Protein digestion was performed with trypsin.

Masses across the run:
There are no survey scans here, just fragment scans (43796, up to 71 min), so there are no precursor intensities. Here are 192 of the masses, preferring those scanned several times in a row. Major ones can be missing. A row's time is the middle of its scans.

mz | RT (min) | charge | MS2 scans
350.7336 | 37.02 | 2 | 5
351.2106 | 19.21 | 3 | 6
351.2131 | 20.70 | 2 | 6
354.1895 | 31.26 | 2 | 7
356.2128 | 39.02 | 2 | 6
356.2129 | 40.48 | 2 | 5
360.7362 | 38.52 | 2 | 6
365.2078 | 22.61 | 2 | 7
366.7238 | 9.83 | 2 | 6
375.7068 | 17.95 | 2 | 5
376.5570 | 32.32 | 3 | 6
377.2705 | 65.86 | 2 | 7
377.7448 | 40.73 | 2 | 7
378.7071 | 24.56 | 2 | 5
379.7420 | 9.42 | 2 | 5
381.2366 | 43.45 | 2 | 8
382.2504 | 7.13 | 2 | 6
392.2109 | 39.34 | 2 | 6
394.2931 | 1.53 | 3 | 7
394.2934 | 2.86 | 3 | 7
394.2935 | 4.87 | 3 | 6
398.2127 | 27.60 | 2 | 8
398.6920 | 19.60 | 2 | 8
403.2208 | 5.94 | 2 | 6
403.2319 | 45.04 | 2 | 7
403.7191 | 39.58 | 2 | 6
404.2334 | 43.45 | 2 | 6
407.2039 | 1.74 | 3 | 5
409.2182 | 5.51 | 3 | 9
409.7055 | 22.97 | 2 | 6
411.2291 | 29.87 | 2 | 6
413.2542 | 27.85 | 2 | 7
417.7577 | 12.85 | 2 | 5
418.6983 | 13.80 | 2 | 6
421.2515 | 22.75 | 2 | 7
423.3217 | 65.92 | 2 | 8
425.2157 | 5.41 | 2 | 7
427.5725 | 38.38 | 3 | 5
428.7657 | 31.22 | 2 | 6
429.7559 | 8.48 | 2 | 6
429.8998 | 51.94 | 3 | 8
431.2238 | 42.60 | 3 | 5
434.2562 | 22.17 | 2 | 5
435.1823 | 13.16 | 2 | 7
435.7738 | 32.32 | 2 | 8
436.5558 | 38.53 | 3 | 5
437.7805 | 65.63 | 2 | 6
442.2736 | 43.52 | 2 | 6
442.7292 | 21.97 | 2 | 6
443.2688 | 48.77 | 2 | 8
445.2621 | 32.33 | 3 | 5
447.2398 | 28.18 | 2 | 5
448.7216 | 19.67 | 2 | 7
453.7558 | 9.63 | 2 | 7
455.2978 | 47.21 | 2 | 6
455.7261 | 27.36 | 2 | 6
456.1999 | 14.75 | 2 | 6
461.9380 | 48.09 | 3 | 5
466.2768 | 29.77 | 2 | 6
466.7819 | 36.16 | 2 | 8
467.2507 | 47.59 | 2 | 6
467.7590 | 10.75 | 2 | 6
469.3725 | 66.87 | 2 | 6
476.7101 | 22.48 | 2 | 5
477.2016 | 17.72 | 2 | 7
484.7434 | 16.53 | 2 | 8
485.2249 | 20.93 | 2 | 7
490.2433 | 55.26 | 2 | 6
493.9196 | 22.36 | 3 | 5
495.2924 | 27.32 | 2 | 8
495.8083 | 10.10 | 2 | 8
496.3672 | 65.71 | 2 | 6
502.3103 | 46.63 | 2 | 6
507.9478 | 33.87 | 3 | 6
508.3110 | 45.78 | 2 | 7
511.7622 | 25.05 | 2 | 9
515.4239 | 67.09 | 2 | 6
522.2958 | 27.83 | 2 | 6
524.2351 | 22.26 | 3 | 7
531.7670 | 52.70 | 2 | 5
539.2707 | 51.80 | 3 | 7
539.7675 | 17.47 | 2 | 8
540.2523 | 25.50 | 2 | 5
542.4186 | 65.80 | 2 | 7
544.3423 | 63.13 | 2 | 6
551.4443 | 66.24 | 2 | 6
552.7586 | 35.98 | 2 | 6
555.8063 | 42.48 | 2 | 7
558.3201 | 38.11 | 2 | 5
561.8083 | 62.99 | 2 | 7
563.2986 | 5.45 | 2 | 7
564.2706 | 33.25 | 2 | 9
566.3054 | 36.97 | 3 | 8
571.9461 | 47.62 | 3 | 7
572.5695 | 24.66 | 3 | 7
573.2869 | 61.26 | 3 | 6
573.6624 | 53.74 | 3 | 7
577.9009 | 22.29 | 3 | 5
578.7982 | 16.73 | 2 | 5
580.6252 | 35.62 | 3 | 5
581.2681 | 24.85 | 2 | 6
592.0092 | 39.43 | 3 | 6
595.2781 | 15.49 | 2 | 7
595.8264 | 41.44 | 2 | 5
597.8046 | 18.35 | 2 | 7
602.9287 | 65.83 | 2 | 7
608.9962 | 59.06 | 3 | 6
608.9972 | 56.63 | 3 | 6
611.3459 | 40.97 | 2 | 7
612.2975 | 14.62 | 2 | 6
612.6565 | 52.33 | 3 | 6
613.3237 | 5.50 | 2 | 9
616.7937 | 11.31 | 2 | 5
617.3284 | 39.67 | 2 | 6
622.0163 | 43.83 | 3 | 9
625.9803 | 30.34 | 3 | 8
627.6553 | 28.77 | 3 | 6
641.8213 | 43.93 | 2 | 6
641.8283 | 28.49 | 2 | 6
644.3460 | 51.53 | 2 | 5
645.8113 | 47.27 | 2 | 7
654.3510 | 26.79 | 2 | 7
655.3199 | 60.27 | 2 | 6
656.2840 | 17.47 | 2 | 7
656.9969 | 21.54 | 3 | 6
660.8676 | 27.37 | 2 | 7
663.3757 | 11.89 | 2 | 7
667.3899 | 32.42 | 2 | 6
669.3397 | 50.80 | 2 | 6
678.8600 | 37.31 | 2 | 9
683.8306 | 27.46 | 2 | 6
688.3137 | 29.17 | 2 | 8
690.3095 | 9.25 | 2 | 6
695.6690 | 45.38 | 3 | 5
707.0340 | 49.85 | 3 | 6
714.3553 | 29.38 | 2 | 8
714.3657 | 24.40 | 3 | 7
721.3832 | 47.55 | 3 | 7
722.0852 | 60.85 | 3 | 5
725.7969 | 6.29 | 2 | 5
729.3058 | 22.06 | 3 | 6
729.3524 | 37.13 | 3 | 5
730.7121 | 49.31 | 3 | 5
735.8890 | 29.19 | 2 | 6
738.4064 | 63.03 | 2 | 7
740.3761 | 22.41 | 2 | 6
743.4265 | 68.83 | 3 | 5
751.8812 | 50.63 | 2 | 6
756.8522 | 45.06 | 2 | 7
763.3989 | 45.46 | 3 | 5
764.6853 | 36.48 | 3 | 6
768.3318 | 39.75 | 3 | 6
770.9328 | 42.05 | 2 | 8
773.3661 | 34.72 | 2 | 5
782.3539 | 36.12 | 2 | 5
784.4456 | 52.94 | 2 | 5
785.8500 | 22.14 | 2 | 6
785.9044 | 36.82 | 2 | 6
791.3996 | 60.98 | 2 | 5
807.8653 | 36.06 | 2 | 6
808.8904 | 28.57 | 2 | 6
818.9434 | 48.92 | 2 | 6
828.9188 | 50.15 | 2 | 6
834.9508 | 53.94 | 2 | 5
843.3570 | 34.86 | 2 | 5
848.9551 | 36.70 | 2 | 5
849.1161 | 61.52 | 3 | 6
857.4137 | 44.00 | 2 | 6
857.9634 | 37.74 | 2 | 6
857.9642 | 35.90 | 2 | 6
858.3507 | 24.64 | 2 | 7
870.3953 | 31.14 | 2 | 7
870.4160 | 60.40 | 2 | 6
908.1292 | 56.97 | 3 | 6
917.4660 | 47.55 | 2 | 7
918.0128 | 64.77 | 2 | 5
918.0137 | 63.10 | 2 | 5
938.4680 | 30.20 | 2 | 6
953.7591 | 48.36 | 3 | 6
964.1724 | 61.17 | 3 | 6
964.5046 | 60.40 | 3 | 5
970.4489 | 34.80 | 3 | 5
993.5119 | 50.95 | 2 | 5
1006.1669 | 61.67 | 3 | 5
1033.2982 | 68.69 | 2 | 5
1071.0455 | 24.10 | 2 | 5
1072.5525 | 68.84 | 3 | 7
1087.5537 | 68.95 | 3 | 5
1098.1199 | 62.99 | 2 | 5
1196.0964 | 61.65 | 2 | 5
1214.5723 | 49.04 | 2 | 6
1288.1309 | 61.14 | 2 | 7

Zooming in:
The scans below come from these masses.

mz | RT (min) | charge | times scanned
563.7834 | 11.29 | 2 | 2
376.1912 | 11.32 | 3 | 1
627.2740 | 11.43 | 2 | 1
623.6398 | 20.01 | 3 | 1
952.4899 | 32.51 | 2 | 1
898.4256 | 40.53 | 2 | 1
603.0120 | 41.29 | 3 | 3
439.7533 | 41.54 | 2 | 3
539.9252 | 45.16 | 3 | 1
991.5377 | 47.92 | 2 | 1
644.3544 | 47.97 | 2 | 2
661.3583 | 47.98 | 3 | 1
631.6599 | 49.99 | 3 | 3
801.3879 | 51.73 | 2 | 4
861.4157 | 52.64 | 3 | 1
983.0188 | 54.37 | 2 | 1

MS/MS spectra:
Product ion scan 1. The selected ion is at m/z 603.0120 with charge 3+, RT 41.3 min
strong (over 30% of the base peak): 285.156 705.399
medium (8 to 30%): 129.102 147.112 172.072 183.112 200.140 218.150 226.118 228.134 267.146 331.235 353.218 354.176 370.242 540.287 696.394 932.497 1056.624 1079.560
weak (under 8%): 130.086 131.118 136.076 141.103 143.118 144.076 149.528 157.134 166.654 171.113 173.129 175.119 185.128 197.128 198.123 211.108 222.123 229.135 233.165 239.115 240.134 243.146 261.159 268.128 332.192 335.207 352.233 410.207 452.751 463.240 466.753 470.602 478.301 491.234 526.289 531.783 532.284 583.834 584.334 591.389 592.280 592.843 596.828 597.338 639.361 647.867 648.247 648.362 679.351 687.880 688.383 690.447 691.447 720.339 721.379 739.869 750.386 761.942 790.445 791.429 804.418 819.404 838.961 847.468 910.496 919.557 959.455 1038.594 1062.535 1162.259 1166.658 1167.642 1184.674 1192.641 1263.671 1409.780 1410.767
Plausible peptides:
* INGIPQQHTQVLFIAK (high, 99%)
Fragment ions:
mz,ion
147.112,y(1) +K
218.150,y(2) +A
331.235,y(3) +I
478.301,y(4) +F
591.389,y(5) +L
690.447,y(6) +V
919.557,y(8) +TQ
1056.624,y(9) +H
1184.674,y(10) +Q
592.843,y(10)^2
1409.780,y(12) +PQ
705.399,y(12)^2
761.942,y(13)^2 +I
790.445,y(14)^2 +G
847.468,y(15)^2 +N
228.134,b(2) +IN
285.156,b(3) +G
129.102,y(1)-H2O
130.086,y(1)-NH3
1038.594,y(9)-H2O
1166.658,y(10)-H2O
1167.642,y(10)-NH3
583.834,y(10)-H2O^2
584.334,y(10)-NH3^2
647.867,y(11)-H2O^2
648.362,y(11)-NH3^2
696.394,y(12)-H2O^2
838.961,y(15)-NH3^2
211.108,b(2)-NH3
267.146,b(3)-H2O
268.128,b(3)-NH3
200.140,a(2)
597.338,p-NH3^3
143.118,int GI-CO
144.076,int NG-CO
157.134,int IA-CO
171.113,int GI
172.072,int NG
185.128,int IA
198.123,int PQ-CO
226.118,int PQ
233.165,int LF-CO
239.115,int HT
261.159,int LF
354.176,int PQQ
491.234,int PQQH
592.280,int PQQHT
720.339,int PQQHTQ
229.135,b(2) M+1

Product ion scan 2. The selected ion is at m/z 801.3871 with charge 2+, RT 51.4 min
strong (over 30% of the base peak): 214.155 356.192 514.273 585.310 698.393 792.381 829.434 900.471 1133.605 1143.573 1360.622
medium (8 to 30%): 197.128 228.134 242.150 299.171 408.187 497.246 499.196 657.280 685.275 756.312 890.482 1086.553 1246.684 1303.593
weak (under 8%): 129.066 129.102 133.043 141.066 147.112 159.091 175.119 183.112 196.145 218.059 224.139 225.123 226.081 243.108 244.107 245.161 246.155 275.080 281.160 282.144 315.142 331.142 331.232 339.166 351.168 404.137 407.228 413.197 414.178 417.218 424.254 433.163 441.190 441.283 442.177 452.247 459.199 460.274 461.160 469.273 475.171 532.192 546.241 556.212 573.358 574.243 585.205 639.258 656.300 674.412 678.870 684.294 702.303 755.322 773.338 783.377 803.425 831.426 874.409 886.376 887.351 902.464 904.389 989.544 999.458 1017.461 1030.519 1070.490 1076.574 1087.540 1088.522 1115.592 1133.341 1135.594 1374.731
Plausible peptides:
* QLGC[Carbamidomethyl]GWAMLAPGNAR (high, 99%)
Fragment ions:
mz,ion
175.119,y(1) +R
246.155,y(2) +A
417.218,y(4) +GN
514.273,y(5) +P
585.310,y(6) +A
698.393,y(7) +L
829.434,y(8) +M
900.471,y(9) +A
1086.553,y(10) +W
1143.573,y(11) +G
1303.593,y(12) +C[Carbamidomethyl]
1360.622,y(13) +G
242.150,b(2) +QL
299.171,b(3) +G
459.199,b(4) +C[Carbamidomethyl]
702.303,b(6) +GW
773.338,b(7) +A
1017.461,b(9) +ML
497.246,y(5)-NH3
224.139,b(2)-H2O
225.123,b(2)-NH3
281.160,b(3)-H2O
282.144,b(3)-NH3
441.190,b(4)-H2O
442.177,b(4)-NH3
499.196,b(5)-NH3
684.294,b(6)-H2O
685.275,b(6)-NH3
755.322,b(7)-H2O
756.312,b(7)-NH3
886.376,b(8)-H2O
887.351,b(8)-NH3
999.458,b(9)-H2O
1070.490,b(10)-H2O
214.155,a(2)
792.381,p-H2O^2
218.059,int GC[Carbamidomethyl]
243.108,int GNA
244.107,int GW
275.080,int GC[Carbamidomethyl]G
315.142,int GWA
331.142,int LGC[Carbamidomethyl]
404.137,int C[Carbamidomethyl]GW
461.160,int GC[Carbamidomethyl]GW
475.171,int C[Carbamidomethyl]GWA
133.043,immonium C(cam)
159.091,immonium W

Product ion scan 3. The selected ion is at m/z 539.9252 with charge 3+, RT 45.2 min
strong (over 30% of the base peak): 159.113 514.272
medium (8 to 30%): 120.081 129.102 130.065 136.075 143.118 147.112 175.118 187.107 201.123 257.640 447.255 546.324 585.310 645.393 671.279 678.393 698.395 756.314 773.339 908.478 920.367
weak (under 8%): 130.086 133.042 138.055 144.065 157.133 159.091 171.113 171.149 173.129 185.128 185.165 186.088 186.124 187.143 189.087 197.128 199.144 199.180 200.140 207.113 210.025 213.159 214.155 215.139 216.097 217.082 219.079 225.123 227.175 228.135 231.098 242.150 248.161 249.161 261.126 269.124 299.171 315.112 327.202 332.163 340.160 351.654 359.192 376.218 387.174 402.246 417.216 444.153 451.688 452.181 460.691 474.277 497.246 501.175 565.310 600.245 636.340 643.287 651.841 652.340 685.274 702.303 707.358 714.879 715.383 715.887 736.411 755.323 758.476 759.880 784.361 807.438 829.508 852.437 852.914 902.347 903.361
Against scan 2, the neutral mass is about 15.99 Da heavier. Shared peaks include scan 2's b(3), b(6), b(7), y(1), y(4), y(5), y(6) and y(7).
Plausible peptides:
* QLGC[Carbamidomethyl]GWAM[Oxidation]LAPGNAR (high, 99%)
Fragment ions:
mz,ion
175.118,y(1) +R
417.216,y(4) +GNA
514.272,y(5) +P
257.640,y(5)^2
585.310,y(6) +A
698.395,y(7) +L
242.150,b(2) +QL
299.171,b(3) +G
702.303,b(6) +C[Carbamidomethyl]GW
773.339,b(7) +A
920.367,b(8) +M[Oxidation]
497.246,y(5)-NH3
225.123,b(2)-NH3
685.274,b(6)-NH3
755.323,b(7)-H2O
756.314,b(7)-NH3
214.155,a(2)
269.124,int PGN
332.163,int AM[Oxidation]L
340.160,int APGN
133.042,immonium C(cam)
159.091,immonium W
Apparently also in the isolation window: SVPGC[Carbamidomethyl]EGVALVVAQTK (3+, m/z 538.95): y(1) 147.112, b(2) 187.107, y(2) 248.161, y(3) 376.218, y(4) 447.255, y(5) 546.324, y(6) 645.393, y(7) 758.476, y(8) 829.508

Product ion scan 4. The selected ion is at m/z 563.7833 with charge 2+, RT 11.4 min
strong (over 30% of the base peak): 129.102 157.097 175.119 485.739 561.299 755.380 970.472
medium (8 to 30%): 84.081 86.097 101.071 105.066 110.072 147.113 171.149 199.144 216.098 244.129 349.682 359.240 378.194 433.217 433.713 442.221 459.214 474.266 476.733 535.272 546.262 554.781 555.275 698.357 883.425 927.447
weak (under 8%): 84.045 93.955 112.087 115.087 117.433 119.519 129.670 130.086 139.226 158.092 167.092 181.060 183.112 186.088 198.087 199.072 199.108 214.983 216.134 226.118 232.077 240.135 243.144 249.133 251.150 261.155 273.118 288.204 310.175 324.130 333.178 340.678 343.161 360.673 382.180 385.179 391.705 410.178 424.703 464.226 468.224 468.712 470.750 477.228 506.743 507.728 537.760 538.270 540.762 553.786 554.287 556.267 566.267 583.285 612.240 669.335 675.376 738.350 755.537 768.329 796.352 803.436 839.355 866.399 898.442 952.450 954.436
Plausible peptides:
* GVSQGHSDAIR (high, 99%)
Fragment ions:
mz,ion
175.119,y(1) +R
288.204,y(2) +I
359.240,y(3) +A
474.266,y(4) +D
561.299,y(5) +S
698.357,y(6) +H
349.682,y(6)^2
755.380,y(7) +G
378.194,y(7)^2
442.221,y(8)^2 +Q
970.472,y(9) +S
485.739,y(9)^2
535.272,y(10)^2 +V
157.097,b(2) +GV
244.129,b(3) +S
566.267,b(6) +QGH
768.329,b(8) +SD
839.355,b(9) +A
952.450,b(10) +I
476.733,b(10)^2
158.092,y(1)-NH3
340.678,y(6)-H2O^2
738.350,y(7)-NH3
433.217,y(8)-H2O^2
433.713,y(8)-NH3^2
477.228,y(9)-NH3^2
226.118,b(3)-H2O
129.102,a(2)
216.134,a(3)
538.270,a(6)
554.781,p-H2O^2
555.275,p-NH3^2
186.088,int QG
198.087,int SQ-H2O
216.098,int SQ
273.118,int SQG
410.178,int SQGH
84.045,immonium Q-NH3
86.097,immonium L/I
101.071,immonium Q
110.072,immonium H
112.087,immonium R-NH3

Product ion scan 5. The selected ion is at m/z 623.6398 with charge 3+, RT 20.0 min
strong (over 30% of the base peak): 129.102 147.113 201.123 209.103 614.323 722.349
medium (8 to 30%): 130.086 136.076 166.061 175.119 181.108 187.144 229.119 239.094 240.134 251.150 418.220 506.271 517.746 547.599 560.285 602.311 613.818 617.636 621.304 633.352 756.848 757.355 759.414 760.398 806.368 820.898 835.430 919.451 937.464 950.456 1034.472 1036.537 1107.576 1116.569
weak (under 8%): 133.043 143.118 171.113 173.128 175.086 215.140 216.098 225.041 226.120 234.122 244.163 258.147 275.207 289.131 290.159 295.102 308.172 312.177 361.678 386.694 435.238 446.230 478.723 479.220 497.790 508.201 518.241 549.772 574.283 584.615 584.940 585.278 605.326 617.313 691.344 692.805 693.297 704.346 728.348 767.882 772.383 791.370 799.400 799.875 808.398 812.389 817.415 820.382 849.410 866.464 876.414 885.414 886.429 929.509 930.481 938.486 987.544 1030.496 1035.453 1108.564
Plausible peptides: unidentified

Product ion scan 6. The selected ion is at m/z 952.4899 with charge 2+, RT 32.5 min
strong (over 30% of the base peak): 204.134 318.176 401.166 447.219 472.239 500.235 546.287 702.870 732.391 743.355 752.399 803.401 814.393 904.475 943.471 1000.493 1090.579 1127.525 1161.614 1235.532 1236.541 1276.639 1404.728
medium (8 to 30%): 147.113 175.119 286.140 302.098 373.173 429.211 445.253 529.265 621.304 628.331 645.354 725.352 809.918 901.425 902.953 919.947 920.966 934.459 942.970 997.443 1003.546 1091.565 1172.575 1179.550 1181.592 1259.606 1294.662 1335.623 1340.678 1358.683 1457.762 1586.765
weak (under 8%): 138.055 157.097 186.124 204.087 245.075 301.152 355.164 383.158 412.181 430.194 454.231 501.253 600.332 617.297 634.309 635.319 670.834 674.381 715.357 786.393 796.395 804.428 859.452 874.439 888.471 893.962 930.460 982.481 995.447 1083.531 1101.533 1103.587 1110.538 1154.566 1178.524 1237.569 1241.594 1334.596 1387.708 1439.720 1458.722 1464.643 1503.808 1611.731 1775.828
Plausible peptides:
* VGEDVKDASVTASVVENGK (fairly high, 90%)
Fragment ions:
mz,ion
147.113,y(1) +K
204.134,y(2) +G
318.176,y(3) +N
447.219,y(4) +E
546.287,y(5) +V
645.354,y(6) +V
732.391,y(7) +S
904.475,y(9) +TA
1003.546,y(10) +V
1090.579,y(11) +S
1161.614,y(12) +A
1276.639,y(13) +D
1404.728,y(14) +K
702.870,y(14)^2
1503.808,y(15) +V
752.399,y(15)^2
809.918,y(16)^2 +D
874.439,y(17)^2 +E
902.953,y(18)^2 +G
157.097,b(2) +VG
286.140,b(3) +E
401.166,b(4) +D
500.235,b(5) +V
628.331,b(6) +K
743.355,b(7) +D
814.393,b(8) +A
901.425,b(9) +S
1000.493,b(10) +V
1101.533,b(11) +T
1172.575,b(12) +A
1259.606,b(13) +S
1358.683,b(14) +V
1457.762,b(15) +V
186.124,y(2)-H2O
301.152,y(3)-NH3
429.211,y(4)-H2O
430.194,y(4)-NH3
529.265,y(5)-NH3
715.357,y(7)-NH3
786.393,y(8)-NH3
1387.708,y(14)-NH3
383.158,b(4)-H2O
725.352,b(7)-H2O
796.395,b(8)-H2O
982.481,b(10)-H2O
1083.531,b(11)-H2O
1154.566,b(12)-H2O
1241.594,b(13)-H2O
621.304,b(13)-H2O^2
1340.678,b(14)-H2O
670.834,b(14)-H2O^2
1439.720,b(15)-H2O
373.173,a(4)
472.239,a(5)
600.332,a(6)
943.471,p-H2O^2
245.075,int ED
302.098,int GED

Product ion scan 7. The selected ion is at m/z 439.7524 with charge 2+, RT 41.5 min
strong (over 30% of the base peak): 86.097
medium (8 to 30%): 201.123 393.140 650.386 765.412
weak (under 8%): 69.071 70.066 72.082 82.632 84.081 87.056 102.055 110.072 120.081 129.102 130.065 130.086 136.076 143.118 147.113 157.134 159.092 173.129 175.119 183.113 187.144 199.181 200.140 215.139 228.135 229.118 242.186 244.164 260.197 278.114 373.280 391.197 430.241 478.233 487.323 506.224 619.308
Plausible peptides:
* IDYNLLK (fairly high, 90%)
Fragment ions:
mz,ion
147.113,y(1) +K
260.197,y(2) +L
373.280,y(3) +L
487.323,y(4) +N
244.164,y(4)^2
650.386,y(5) +Y
765.412,y(6) +D
229.118,b(2) +ID
506.224,b(4) +YN
619.308,b(5) +L
129.102,y(1)-H2O
130.086,y(1)-NH3
242.186,y(2)-H2O
201.123,a(2)
478.233,a(4)
200.140,int NL-CO
228.135,int NL
278.114,int YN
391.197,int YNL
393.140,int DYN
84.081,immonium K-NH3
86.097,immonium L/I
87.056,immonium N
136.076,immonium Y

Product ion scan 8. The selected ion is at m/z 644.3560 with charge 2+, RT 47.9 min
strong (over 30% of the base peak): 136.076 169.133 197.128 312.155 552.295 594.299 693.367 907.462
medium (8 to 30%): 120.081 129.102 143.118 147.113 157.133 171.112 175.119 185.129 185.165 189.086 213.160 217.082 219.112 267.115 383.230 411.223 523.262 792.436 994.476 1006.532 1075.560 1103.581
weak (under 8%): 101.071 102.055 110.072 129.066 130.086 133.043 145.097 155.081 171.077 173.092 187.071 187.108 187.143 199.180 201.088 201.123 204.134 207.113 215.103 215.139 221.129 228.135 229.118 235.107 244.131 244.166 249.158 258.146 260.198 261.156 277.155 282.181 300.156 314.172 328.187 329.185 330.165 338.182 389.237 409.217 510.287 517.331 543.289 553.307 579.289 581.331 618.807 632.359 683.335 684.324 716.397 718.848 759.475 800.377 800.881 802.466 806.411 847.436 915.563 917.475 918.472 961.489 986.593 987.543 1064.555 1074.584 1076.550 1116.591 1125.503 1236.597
Plausible peptides:
* IVDLMLNEVNK (fairly high, 90%)
Fragment ions:
mz,ion
147.113,y(1) +K
261.156,y(2) +N
716.397,y(6)
847.436,y(7) +M
1075.560,y(9) +DL
213.160,b(2) +IV
328.187,b(3) +D
129.102,y(1)-H2O
130.086,y(1)-NH3
244.131,y(2)-NH3
185.165,a(2)
102.055,immonium E

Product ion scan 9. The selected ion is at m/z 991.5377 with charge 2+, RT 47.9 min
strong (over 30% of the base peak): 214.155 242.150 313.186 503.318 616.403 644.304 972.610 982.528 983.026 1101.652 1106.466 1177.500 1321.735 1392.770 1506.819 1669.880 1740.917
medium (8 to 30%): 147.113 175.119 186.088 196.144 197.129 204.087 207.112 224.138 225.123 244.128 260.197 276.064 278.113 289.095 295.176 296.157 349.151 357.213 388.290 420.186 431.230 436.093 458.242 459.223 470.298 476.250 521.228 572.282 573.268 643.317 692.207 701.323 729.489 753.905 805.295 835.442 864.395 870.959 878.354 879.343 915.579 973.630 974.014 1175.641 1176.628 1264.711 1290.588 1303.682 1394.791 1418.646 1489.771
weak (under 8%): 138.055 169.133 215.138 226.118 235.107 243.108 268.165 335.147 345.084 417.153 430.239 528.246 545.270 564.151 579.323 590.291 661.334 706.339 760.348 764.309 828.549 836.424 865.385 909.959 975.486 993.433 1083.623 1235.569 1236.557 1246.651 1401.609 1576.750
Plausible peptides:
* QIAYNAGYEGSVIIDKLK (high, 99%)
Fragment ions:
mz,ion
147.113,y(1) +K
260.197,y(2) +L
388.290,y(3) +K
503.318,y(4) +D
616.403,y(5) +I
729.489,y(6) +I
828.549,y(7) +V
915.579,y(8) +S
972.610,y(9) +G
1101.652,y(10) +E
1264.711,y(11) +Y
1321.735,y(12) +G
1392.770,y(13) +A
1506.819,y(14) +N
753.905,y(14)^2
1669.880,y(15) +Y
835.442,y(15)^2
1740.917,y(16) +A
870.959,y(16)^2
242.150,b(2) +QI
313.186,b(3) +A
476.250,b(4) +Y
590.291,b(5) +N
661.334,b(6) +A
224.138,b(2)-H2O
225.123,b(2)-NH3
295.176,b(3)-H2O
296.157,b(3)-NH3
458.242,b(4)-H2O
459.223,b(4)-NH3
572.282,b(5)-H2O
573.268,b(5)-NH3
643.317,b(6)-H2O
644.304,b(6)-NH3
701.323,b(7)-NH3
864.395,b(8)-NH3
993.433,b(9)-NH3
1235.569,b(12)-H2O
1236.557,b(12)-NH3
1576.750,b(15)-H2O
909.959,b(17)-NH3^2
214.155,a(2)
982.528,p-H2O^2
983.026,p-NH3^2
186.088,int NA
207.112,int AY-CO
235.107,int AY
243.108,int NAG
244.128,int DK
278.113,int YN
349.151,int AYN
357.213,int IDK
420.186,int AYNA
470.298,int IIDK

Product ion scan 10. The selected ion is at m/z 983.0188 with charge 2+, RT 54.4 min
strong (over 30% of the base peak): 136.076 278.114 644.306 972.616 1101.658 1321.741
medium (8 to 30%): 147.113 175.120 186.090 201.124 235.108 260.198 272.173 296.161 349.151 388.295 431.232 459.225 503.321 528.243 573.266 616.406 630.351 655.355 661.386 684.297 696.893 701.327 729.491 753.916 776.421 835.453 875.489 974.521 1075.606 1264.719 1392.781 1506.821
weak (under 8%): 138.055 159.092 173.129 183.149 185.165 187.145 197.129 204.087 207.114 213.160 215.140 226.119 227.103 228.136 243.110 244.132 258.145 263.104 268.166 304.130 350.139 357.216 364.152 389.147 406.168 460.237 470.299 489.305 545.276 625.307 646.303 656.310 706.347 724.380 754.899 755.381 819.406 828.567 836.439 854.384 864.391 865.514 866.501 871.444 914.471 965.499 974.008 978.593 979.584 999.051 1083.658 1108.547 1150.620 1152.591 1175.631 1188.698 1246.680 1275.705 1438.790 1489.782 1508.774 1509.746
Compared with scan 9, this peptide measures about 17.04 Da lighter. Recurring here: that scan's y(9), y(10), y(11), y(12), y(13), y(14), y(14)^2 and y(15)^2. Moved by the same mass: scan 9's b(4) to 459.225, b(5) to 573.266, b(6) to 644.306.
Plausible peptides:
* [Gln->pyro-Glu]-QIAYNAGYEGSVIIDKLK (high, 99%)
Fragment ions:
mz,ion
147.113,y(1) +K
260.198,y(2) +L
388.295,y(3) +K
503.321,y(4) +D
616.406,y(5) +I
729.491,y(6) +I
828.567,y(7) +V
972.616,y(9) +GS
1101.658,y(10) +E
1264.719,y(11) +Y
1321.741,y(12) +G
1392.781,y(13) +A
696.893,y(13)^2
1506.821,y(14) +N
753.916,y(14)^2
835.453,y(15)^2 +Y
296.161,b(3) +[Gln->pyro-Glu]-QIA
459.225,b(4) +Y
573.266,b(5) +N
644.306,b(6) +A
701.327,b(7) +G
864.391,b(8) +Y
207.114,b(2)-H2O
684.297,b(7)-NH3
197.129,a(2)
268.166,a(3)
431.232,a(4)
545.276,a(5)
185.165,int VI-CO
186.090,int NA
213.160,int VI
235.108,int AY
243.110,int NAG
244.132,int DK
278.114,int YN
349.151,int AYN
350.139,int GYE
357.216,int IDK
470.299,int IIDK
136.076,immonium Y

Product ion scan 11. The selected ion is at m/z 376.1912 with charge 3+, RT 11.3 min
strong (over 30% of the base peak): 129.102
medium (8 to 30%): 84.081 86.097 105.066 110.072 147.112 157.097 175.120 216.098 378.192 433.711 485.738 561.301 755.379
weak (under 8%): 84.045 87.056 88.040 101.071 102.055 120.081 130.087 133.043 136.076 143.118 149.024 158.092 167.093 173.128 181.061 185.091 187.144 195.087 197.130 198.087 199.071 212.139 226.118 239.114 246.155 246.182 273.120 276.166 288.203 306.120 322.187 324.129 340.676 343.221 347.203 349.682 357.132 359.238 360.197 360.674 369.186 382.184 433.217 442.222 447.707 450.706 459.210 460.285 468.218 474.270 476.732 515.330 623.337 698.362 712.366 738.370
Same neutral mass as scan 4, in a different charge state and at about the same time. The peaks in common include that scan's y(4), y(5), y(6), y(6)^2, y(7), y(7)^2, y(8)^2 and y(9)^2.
Plausible peptides:
* GVSQGHSDAIR (high, 99%)
Fragment ions:
mz,ion
175.120,y(1) +R
288.203,y(2) +I
359.238,y(3) +A
474.270,y(4) +D
561.301,y(5) +S
698.362,y(6) +H
349.682,y(6)^2
755.379,y(7) +G
378.192,y(7)^2
442.222,y(8)^2 +Q
485.738,y(9)^2 +S
157.097,b(2) +GV
476.732,b(10)^2
158.092,y(1)-NH3
340.676,y(6)-H2O^2
369.186,y(7)-H2O^2
433.217,y(8)-H2O^2
433.711,y(8)-NH3^2
226.118,b(3)-H2O
468.218,b(10)-NH3^2
129.102,a(2)
167.093,int GH-CO
195.087,int GH
198.087,int SQ-H2O
216.098,int SQ
273.120,int SQG
84.045,immonium Q-NH3
86.097,immonium L/I
88.040,immonium D
101.071,immonium Q
110.072,immonium H

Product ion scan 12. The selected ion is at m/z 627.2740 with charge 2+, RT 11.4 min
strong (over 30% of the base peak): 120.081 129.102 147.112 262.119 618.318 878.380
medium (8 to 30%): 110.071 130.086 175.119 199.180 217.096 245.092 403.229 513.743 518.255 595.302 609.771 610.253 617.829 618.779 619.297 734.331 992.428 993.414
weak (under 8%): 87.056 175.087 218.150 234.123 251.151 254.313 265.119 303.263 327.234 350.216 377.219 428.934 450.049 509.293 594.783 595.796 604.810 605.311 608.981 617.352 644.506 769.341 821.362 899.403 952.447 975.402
Plausible peptides:
* FNNGSDTDGQAK (high, 99%)
Fragment ions:
mz,ion
147.112,y(1) +K
218.150,y(2) +A
403.229,y(4) +GQ
518.255,y(5) +D
619.297,y(6) +T
734.331,y(7) +D
821.362,y(8) +S
878.380,y(9) +G
992.428,y(10) +N
262.119,b(2) +FN
129.102,y(1)-H2O
130.086,y(1)-NH3
975.402,y(10)-NH3
245.092,b(2)-NH3
234.123,a(2)
87.056,immonium N
120.081,immonium F

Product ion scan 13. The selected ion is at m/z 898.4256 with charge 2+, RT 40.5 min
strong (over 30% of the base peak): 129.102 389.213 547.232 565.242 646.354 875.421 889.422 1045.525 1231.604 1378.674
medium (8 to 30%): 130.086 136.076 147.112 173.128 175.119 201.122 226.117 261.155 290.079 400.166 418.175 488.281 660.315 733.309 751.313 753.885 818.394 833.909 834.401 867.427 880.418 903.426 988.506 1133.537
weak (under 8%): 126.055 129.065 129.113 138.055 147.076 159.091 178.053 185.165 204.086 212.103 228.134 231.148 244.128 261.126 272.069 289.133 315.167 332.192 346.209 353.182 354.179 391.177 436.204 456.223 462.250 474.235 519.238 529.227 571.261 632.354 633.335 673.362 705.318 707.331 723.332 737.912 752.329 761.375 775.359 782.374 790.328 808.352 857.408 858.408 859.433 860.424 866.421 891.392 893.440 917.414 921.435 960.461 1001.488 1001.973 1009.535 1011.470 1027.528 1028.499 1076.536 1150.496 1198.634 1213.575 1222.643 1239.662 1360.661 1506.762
Plausible peptides:
* EC[Carbamidomethyl]KFWGLGGDGTVGANK (high, 99%)
Fragment ions:
mz,ion
147.112,y(1) +K
261.155,y(2) +N
332.192,y(3) +A
389.213,y(4) +G
488.281,y(5) +V
646.354,y(7) +GT
761.375,y(8) +D
818.394,y(9) +G
875.421,y(10) +G
988.506,y(11) +L
1045.525,y(12) +G
1231.604,y(13) +W
1378.674,y(14) +F
1506.762,y(15) +K
753.885,y(15)^2
833.909,y(16)^2 +C[Carbamidomethyl]
290.079,b(2) +EC[Carbamidomethyl]
418.175,b(3) +K
565.242,b(4) +F
751.313,b(5) +W
808.352,b(6) +G
921.435,b(7) +L
1150.496,b(10) +GGD
129.102,y(1)-H2O
130.086,y(1)-NH3
244.128,y(2)-NH3
315.167,y(3)-NH3
857.408,y(10)-H2O
1028.499,y(12)-NH3
1360.661,y(14)-H2O
272.069,b(2)-H2O
400.166,b(3)-H2O
547.232,b(4)-H2O
733.309,b(5)-H2O
790.328,b(6)-H2O
903.426,b(7)-H2O
889.422,p-H2O^2
129.065,int GA
173.128,int TV-CO
201.122,int TV
228.134,int GLG
289.133,int C[Carbamidomethyl]K
391.177,int FWG
462.250,int KFW
159.091,immonium W

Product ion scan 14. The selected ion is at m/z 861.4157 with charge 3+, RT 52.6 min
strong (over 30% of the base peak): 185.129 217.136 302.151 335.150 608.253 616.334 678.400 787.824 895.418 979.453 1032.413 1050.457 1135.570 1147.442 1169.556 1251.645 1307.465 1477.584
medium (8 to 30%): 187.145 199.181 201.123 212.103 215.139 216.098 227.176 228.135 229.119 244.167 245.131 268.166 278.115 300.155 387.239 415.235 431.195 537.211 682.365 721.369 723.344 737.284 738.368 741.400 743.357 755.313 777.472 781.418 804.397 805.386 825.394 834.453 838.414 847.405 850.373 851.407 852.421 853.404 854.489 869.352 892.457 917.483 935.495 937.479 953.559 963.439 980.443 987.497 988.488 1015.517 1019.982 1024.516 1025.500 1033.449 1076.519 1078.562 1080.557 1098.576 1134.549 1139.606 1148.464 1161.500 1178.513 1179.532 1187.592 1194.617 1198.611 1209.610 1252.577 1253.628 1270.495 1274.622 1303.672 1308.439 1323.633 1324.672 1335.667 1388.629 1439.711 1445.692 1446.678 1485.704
Plausible peptides:
* HAVITGVVEGGDPAVQAEIEDWC[Carbamidomethyl]K at M+2 (medium, 70%)
* something unlisted (very low, 30%)
Fragment ions:
mz,ion
608.253,y(4)
737.284,y(5) +E
850.373,y(6) +I
1050.457,y(8) +AE
1178.513,y(9) +Q
1445.692,y(12) +PAV
723.344,y(12)^2
678.400,b(7)
777.472,b(8) +V
1135.570,b(12)
1303.672,b(14) +PA
1033.449,y(8)-NH3
1161.500,y(9)-NH3

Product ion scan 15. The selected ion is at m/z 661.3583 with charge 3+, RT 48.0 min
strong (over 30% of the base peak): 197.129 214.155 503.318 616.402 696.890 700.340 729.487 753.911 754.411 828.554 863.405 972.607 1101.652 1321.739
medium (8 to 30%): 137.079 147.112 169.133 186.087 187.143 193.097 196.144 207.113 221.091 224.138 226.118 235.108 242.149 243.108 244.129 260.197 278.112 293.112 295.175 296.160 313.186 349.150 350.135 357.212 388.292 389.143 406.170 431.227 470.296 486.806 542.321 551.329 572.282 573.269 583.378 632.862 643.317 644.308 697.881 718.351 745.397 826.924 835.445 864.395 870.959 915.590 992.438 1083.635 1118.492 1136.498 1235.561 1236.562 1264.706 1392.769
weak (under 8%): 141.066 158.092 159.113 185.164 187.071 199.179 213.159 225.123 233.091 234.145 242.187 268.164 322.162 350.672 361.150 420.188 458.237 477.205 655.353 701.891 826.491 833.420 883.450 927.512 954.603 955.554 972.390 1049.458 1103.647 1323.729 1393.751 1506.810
Same neutral mass as scan 9, in a different charge state and at about the same time. The peaks in common include scan 9's y(10), y(11), y(12), y(13), y(14), y(14)^2, y(15)^2 and y(16)^2.
Plausible peptides:
* QIAYNAGYEGSVIIDKLK (high, 99%)
Fragment ions:
mz,ion
147.112,y(1) +K
260.197,y(2) +L
388.292,y(3) +K
503.318,y(4) +D
616.402,y(5) +I
729.487,y(6) +I
828.554,y(7) +V
915.590,y(8) +S
972.607,y(9) +G
486.806,y(9)^2
1101.652,y(10) +E
551.329,y(10)^2
1264.706,y(11) +Y
632.862,y(11)^2
1321.739,y(12) +G
1392.769,y(13) +A
696.890,y(13)^2
1506.810,y(14) +N
753.911,y(14)^2
835.445,y(15)^2 +Y
870.959,y(16)^2 +A
927.512,y(17)^2 +I
242.149,b(2) +QI
313.186,b(3) +A
718.351,b(7)
242.187,y(2)-H2O
954.603,y(9)-H2O
1083.635,y(10)-H2O
542.321,y(10)-H2O^2
745.397,y(14)-NH3^2
826.924,y(15)-NH3^2
224.138,b(2)-H2O
225.123,b(2)-NH3
295.175,b(3)-H2O
296.160,b(3)-NH3
458.237,b(4)-H2O
572.282,b(5)-H2O
573.269,b(5)-NH3
643.317,b(6)-H2O
644.308,b(6)-NH3
700.340,b(7)-H2O
863.405,b(8)-H2O
864.395,b(8)-NH3
992.438,b(9)-H2O
1049.458,b(10)-H2O
1136.498,b(11)-H2O
1235.561,b(12)-H2O
1236.562,b(12)-NH3
214.155,a(2)
655.353,p-H2O^3
158.092,int NA-CO
185.164,int VI-CO
186.087,int NA
187.071,int EG
193.097,int GY-CO
207.113,int AY-CO
213.159,int VI
221.091,int GY
235.108,int AY
243.108,int NAG
244.129,int DK
278.112,int YN
293.112,int YE
349.150,int AYN
350.135,int GYE
357.212,int IDK
406.170,int YNAG
420.188,int AYNA
470.296,int IIDK
754.411,y(14)^2 M+1

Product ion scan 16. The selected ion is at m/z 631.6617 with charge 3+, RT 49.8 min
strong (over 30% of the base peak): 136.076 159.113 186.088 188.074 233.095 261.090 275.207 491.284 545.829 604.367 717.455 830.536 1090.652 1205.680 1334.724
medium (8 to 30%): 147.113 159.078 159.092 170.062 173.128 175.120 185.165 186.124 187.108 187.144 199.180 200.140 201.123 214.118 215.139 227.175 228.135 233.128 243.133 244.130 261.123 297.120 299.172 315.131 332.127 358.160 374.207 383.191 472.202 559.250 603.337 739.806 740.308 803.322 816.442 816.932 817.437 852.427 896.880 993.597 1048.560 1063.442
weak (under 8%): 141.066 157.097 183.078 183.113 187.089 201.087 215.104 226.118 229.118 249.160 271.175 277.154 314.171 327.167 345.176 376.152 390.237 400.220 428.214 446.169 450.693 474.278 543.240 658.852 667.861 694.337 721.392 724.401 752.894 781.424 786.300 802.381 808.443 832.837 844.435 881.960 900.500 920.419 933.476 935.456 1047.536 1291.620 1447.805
Plausible peptides:
* MEANLEDPYILITDKK (high, 99%)
Fragment ions:
mz,ion
147.113,y(1) +K
275.207,y(2) +K
390.237,y(3) +D
491.284,y(4) +T
604.367,y(5) +I
717.455,y(6) +L
830.536,y(7) +I
993.597,y(8) +Y
1090.652,y(9) +P
545.829,y(9)^2
1205.680,y(10) +D
603.337,y(10)^2
1334.724,y(11) +E
667.861,y(11)^2
1447.805,y(12) +L
724.401,y(12)^2
781.424,y(13)^2 +N
261.090,b(2) +ME
332.127,b(3) +A
446.169,b(4) +N
559.250,b(5) +L
803.322,b(7) +ED
1063.442,b(9) +PY
187.108,y(3)-NH3^2
658.852,y(11)-H2O^2
808.443,y(14)-NH3^2
786.300,b(7)-NH3
233.095,a(2)
183.078,int EA-H2O
186.088,int AN
187.144,int IT-CO
199.180,int IL-CO
200.140,int NL-CO
201.087,int EA
215.139,int IT
227.175,int IL
228.135,int NL
233.128,int PY-CO
243.133,int LE
244.130,int DK
249.160,int YI-CO
261.123,int PY
277.154,int YI
297.120,int EAN-H2O
299.172,int ANL
315.131,int EAN
327.167,int TDK-H2O
345.176,int TDK
358.160,int LED
374.207,int PYI
376.152,int DPY
428.214,int EANL
472.202,int NLED
136.076,immonium Y
187.089,int AN M+1

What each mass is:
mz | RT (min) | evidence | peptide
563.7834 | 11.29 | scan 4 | GVSQGHSDAIR
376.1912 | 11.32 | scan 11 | GVSQGHSDAIR
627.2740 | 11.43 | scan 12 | FNNGSDTDGQAK
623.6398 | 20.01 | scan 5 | no label
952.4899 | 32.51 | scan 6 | VGEDVKDASVTASVVENGK
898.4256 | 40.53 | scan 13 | EC[Carbamidomethyl]KFWGLGGDGTVGANK
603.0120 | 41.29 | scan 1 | INGIPQQHTQVLFIAK
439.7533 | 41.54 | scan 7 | IDYNLLK
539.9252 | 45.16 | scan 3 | QLGC[Carbamidomethyl]GWAM[Oxidation]LAPGNAR
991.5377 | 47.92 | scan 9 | QIAYNAGYEGSVIIDKLK
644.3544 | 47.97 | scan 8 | IVDLMLNEVNK
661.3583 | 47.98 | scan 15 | QIAYNAGYEGSVIIDKLK
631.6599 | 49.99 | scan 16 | MEANLEDPYILITDKK
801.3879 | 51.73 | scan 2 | QLGC[Carbamidomethyl]GWAMLAPGNAR
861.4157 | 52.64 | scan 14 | HAVITGVVEGGDPAVQAEIEDWC[Carbamidomethyl]K at M+2 (uncertain)
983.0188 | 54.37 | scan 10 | [Gln->pyro-Glu]-QIAYNAGYEGSVIIDKLK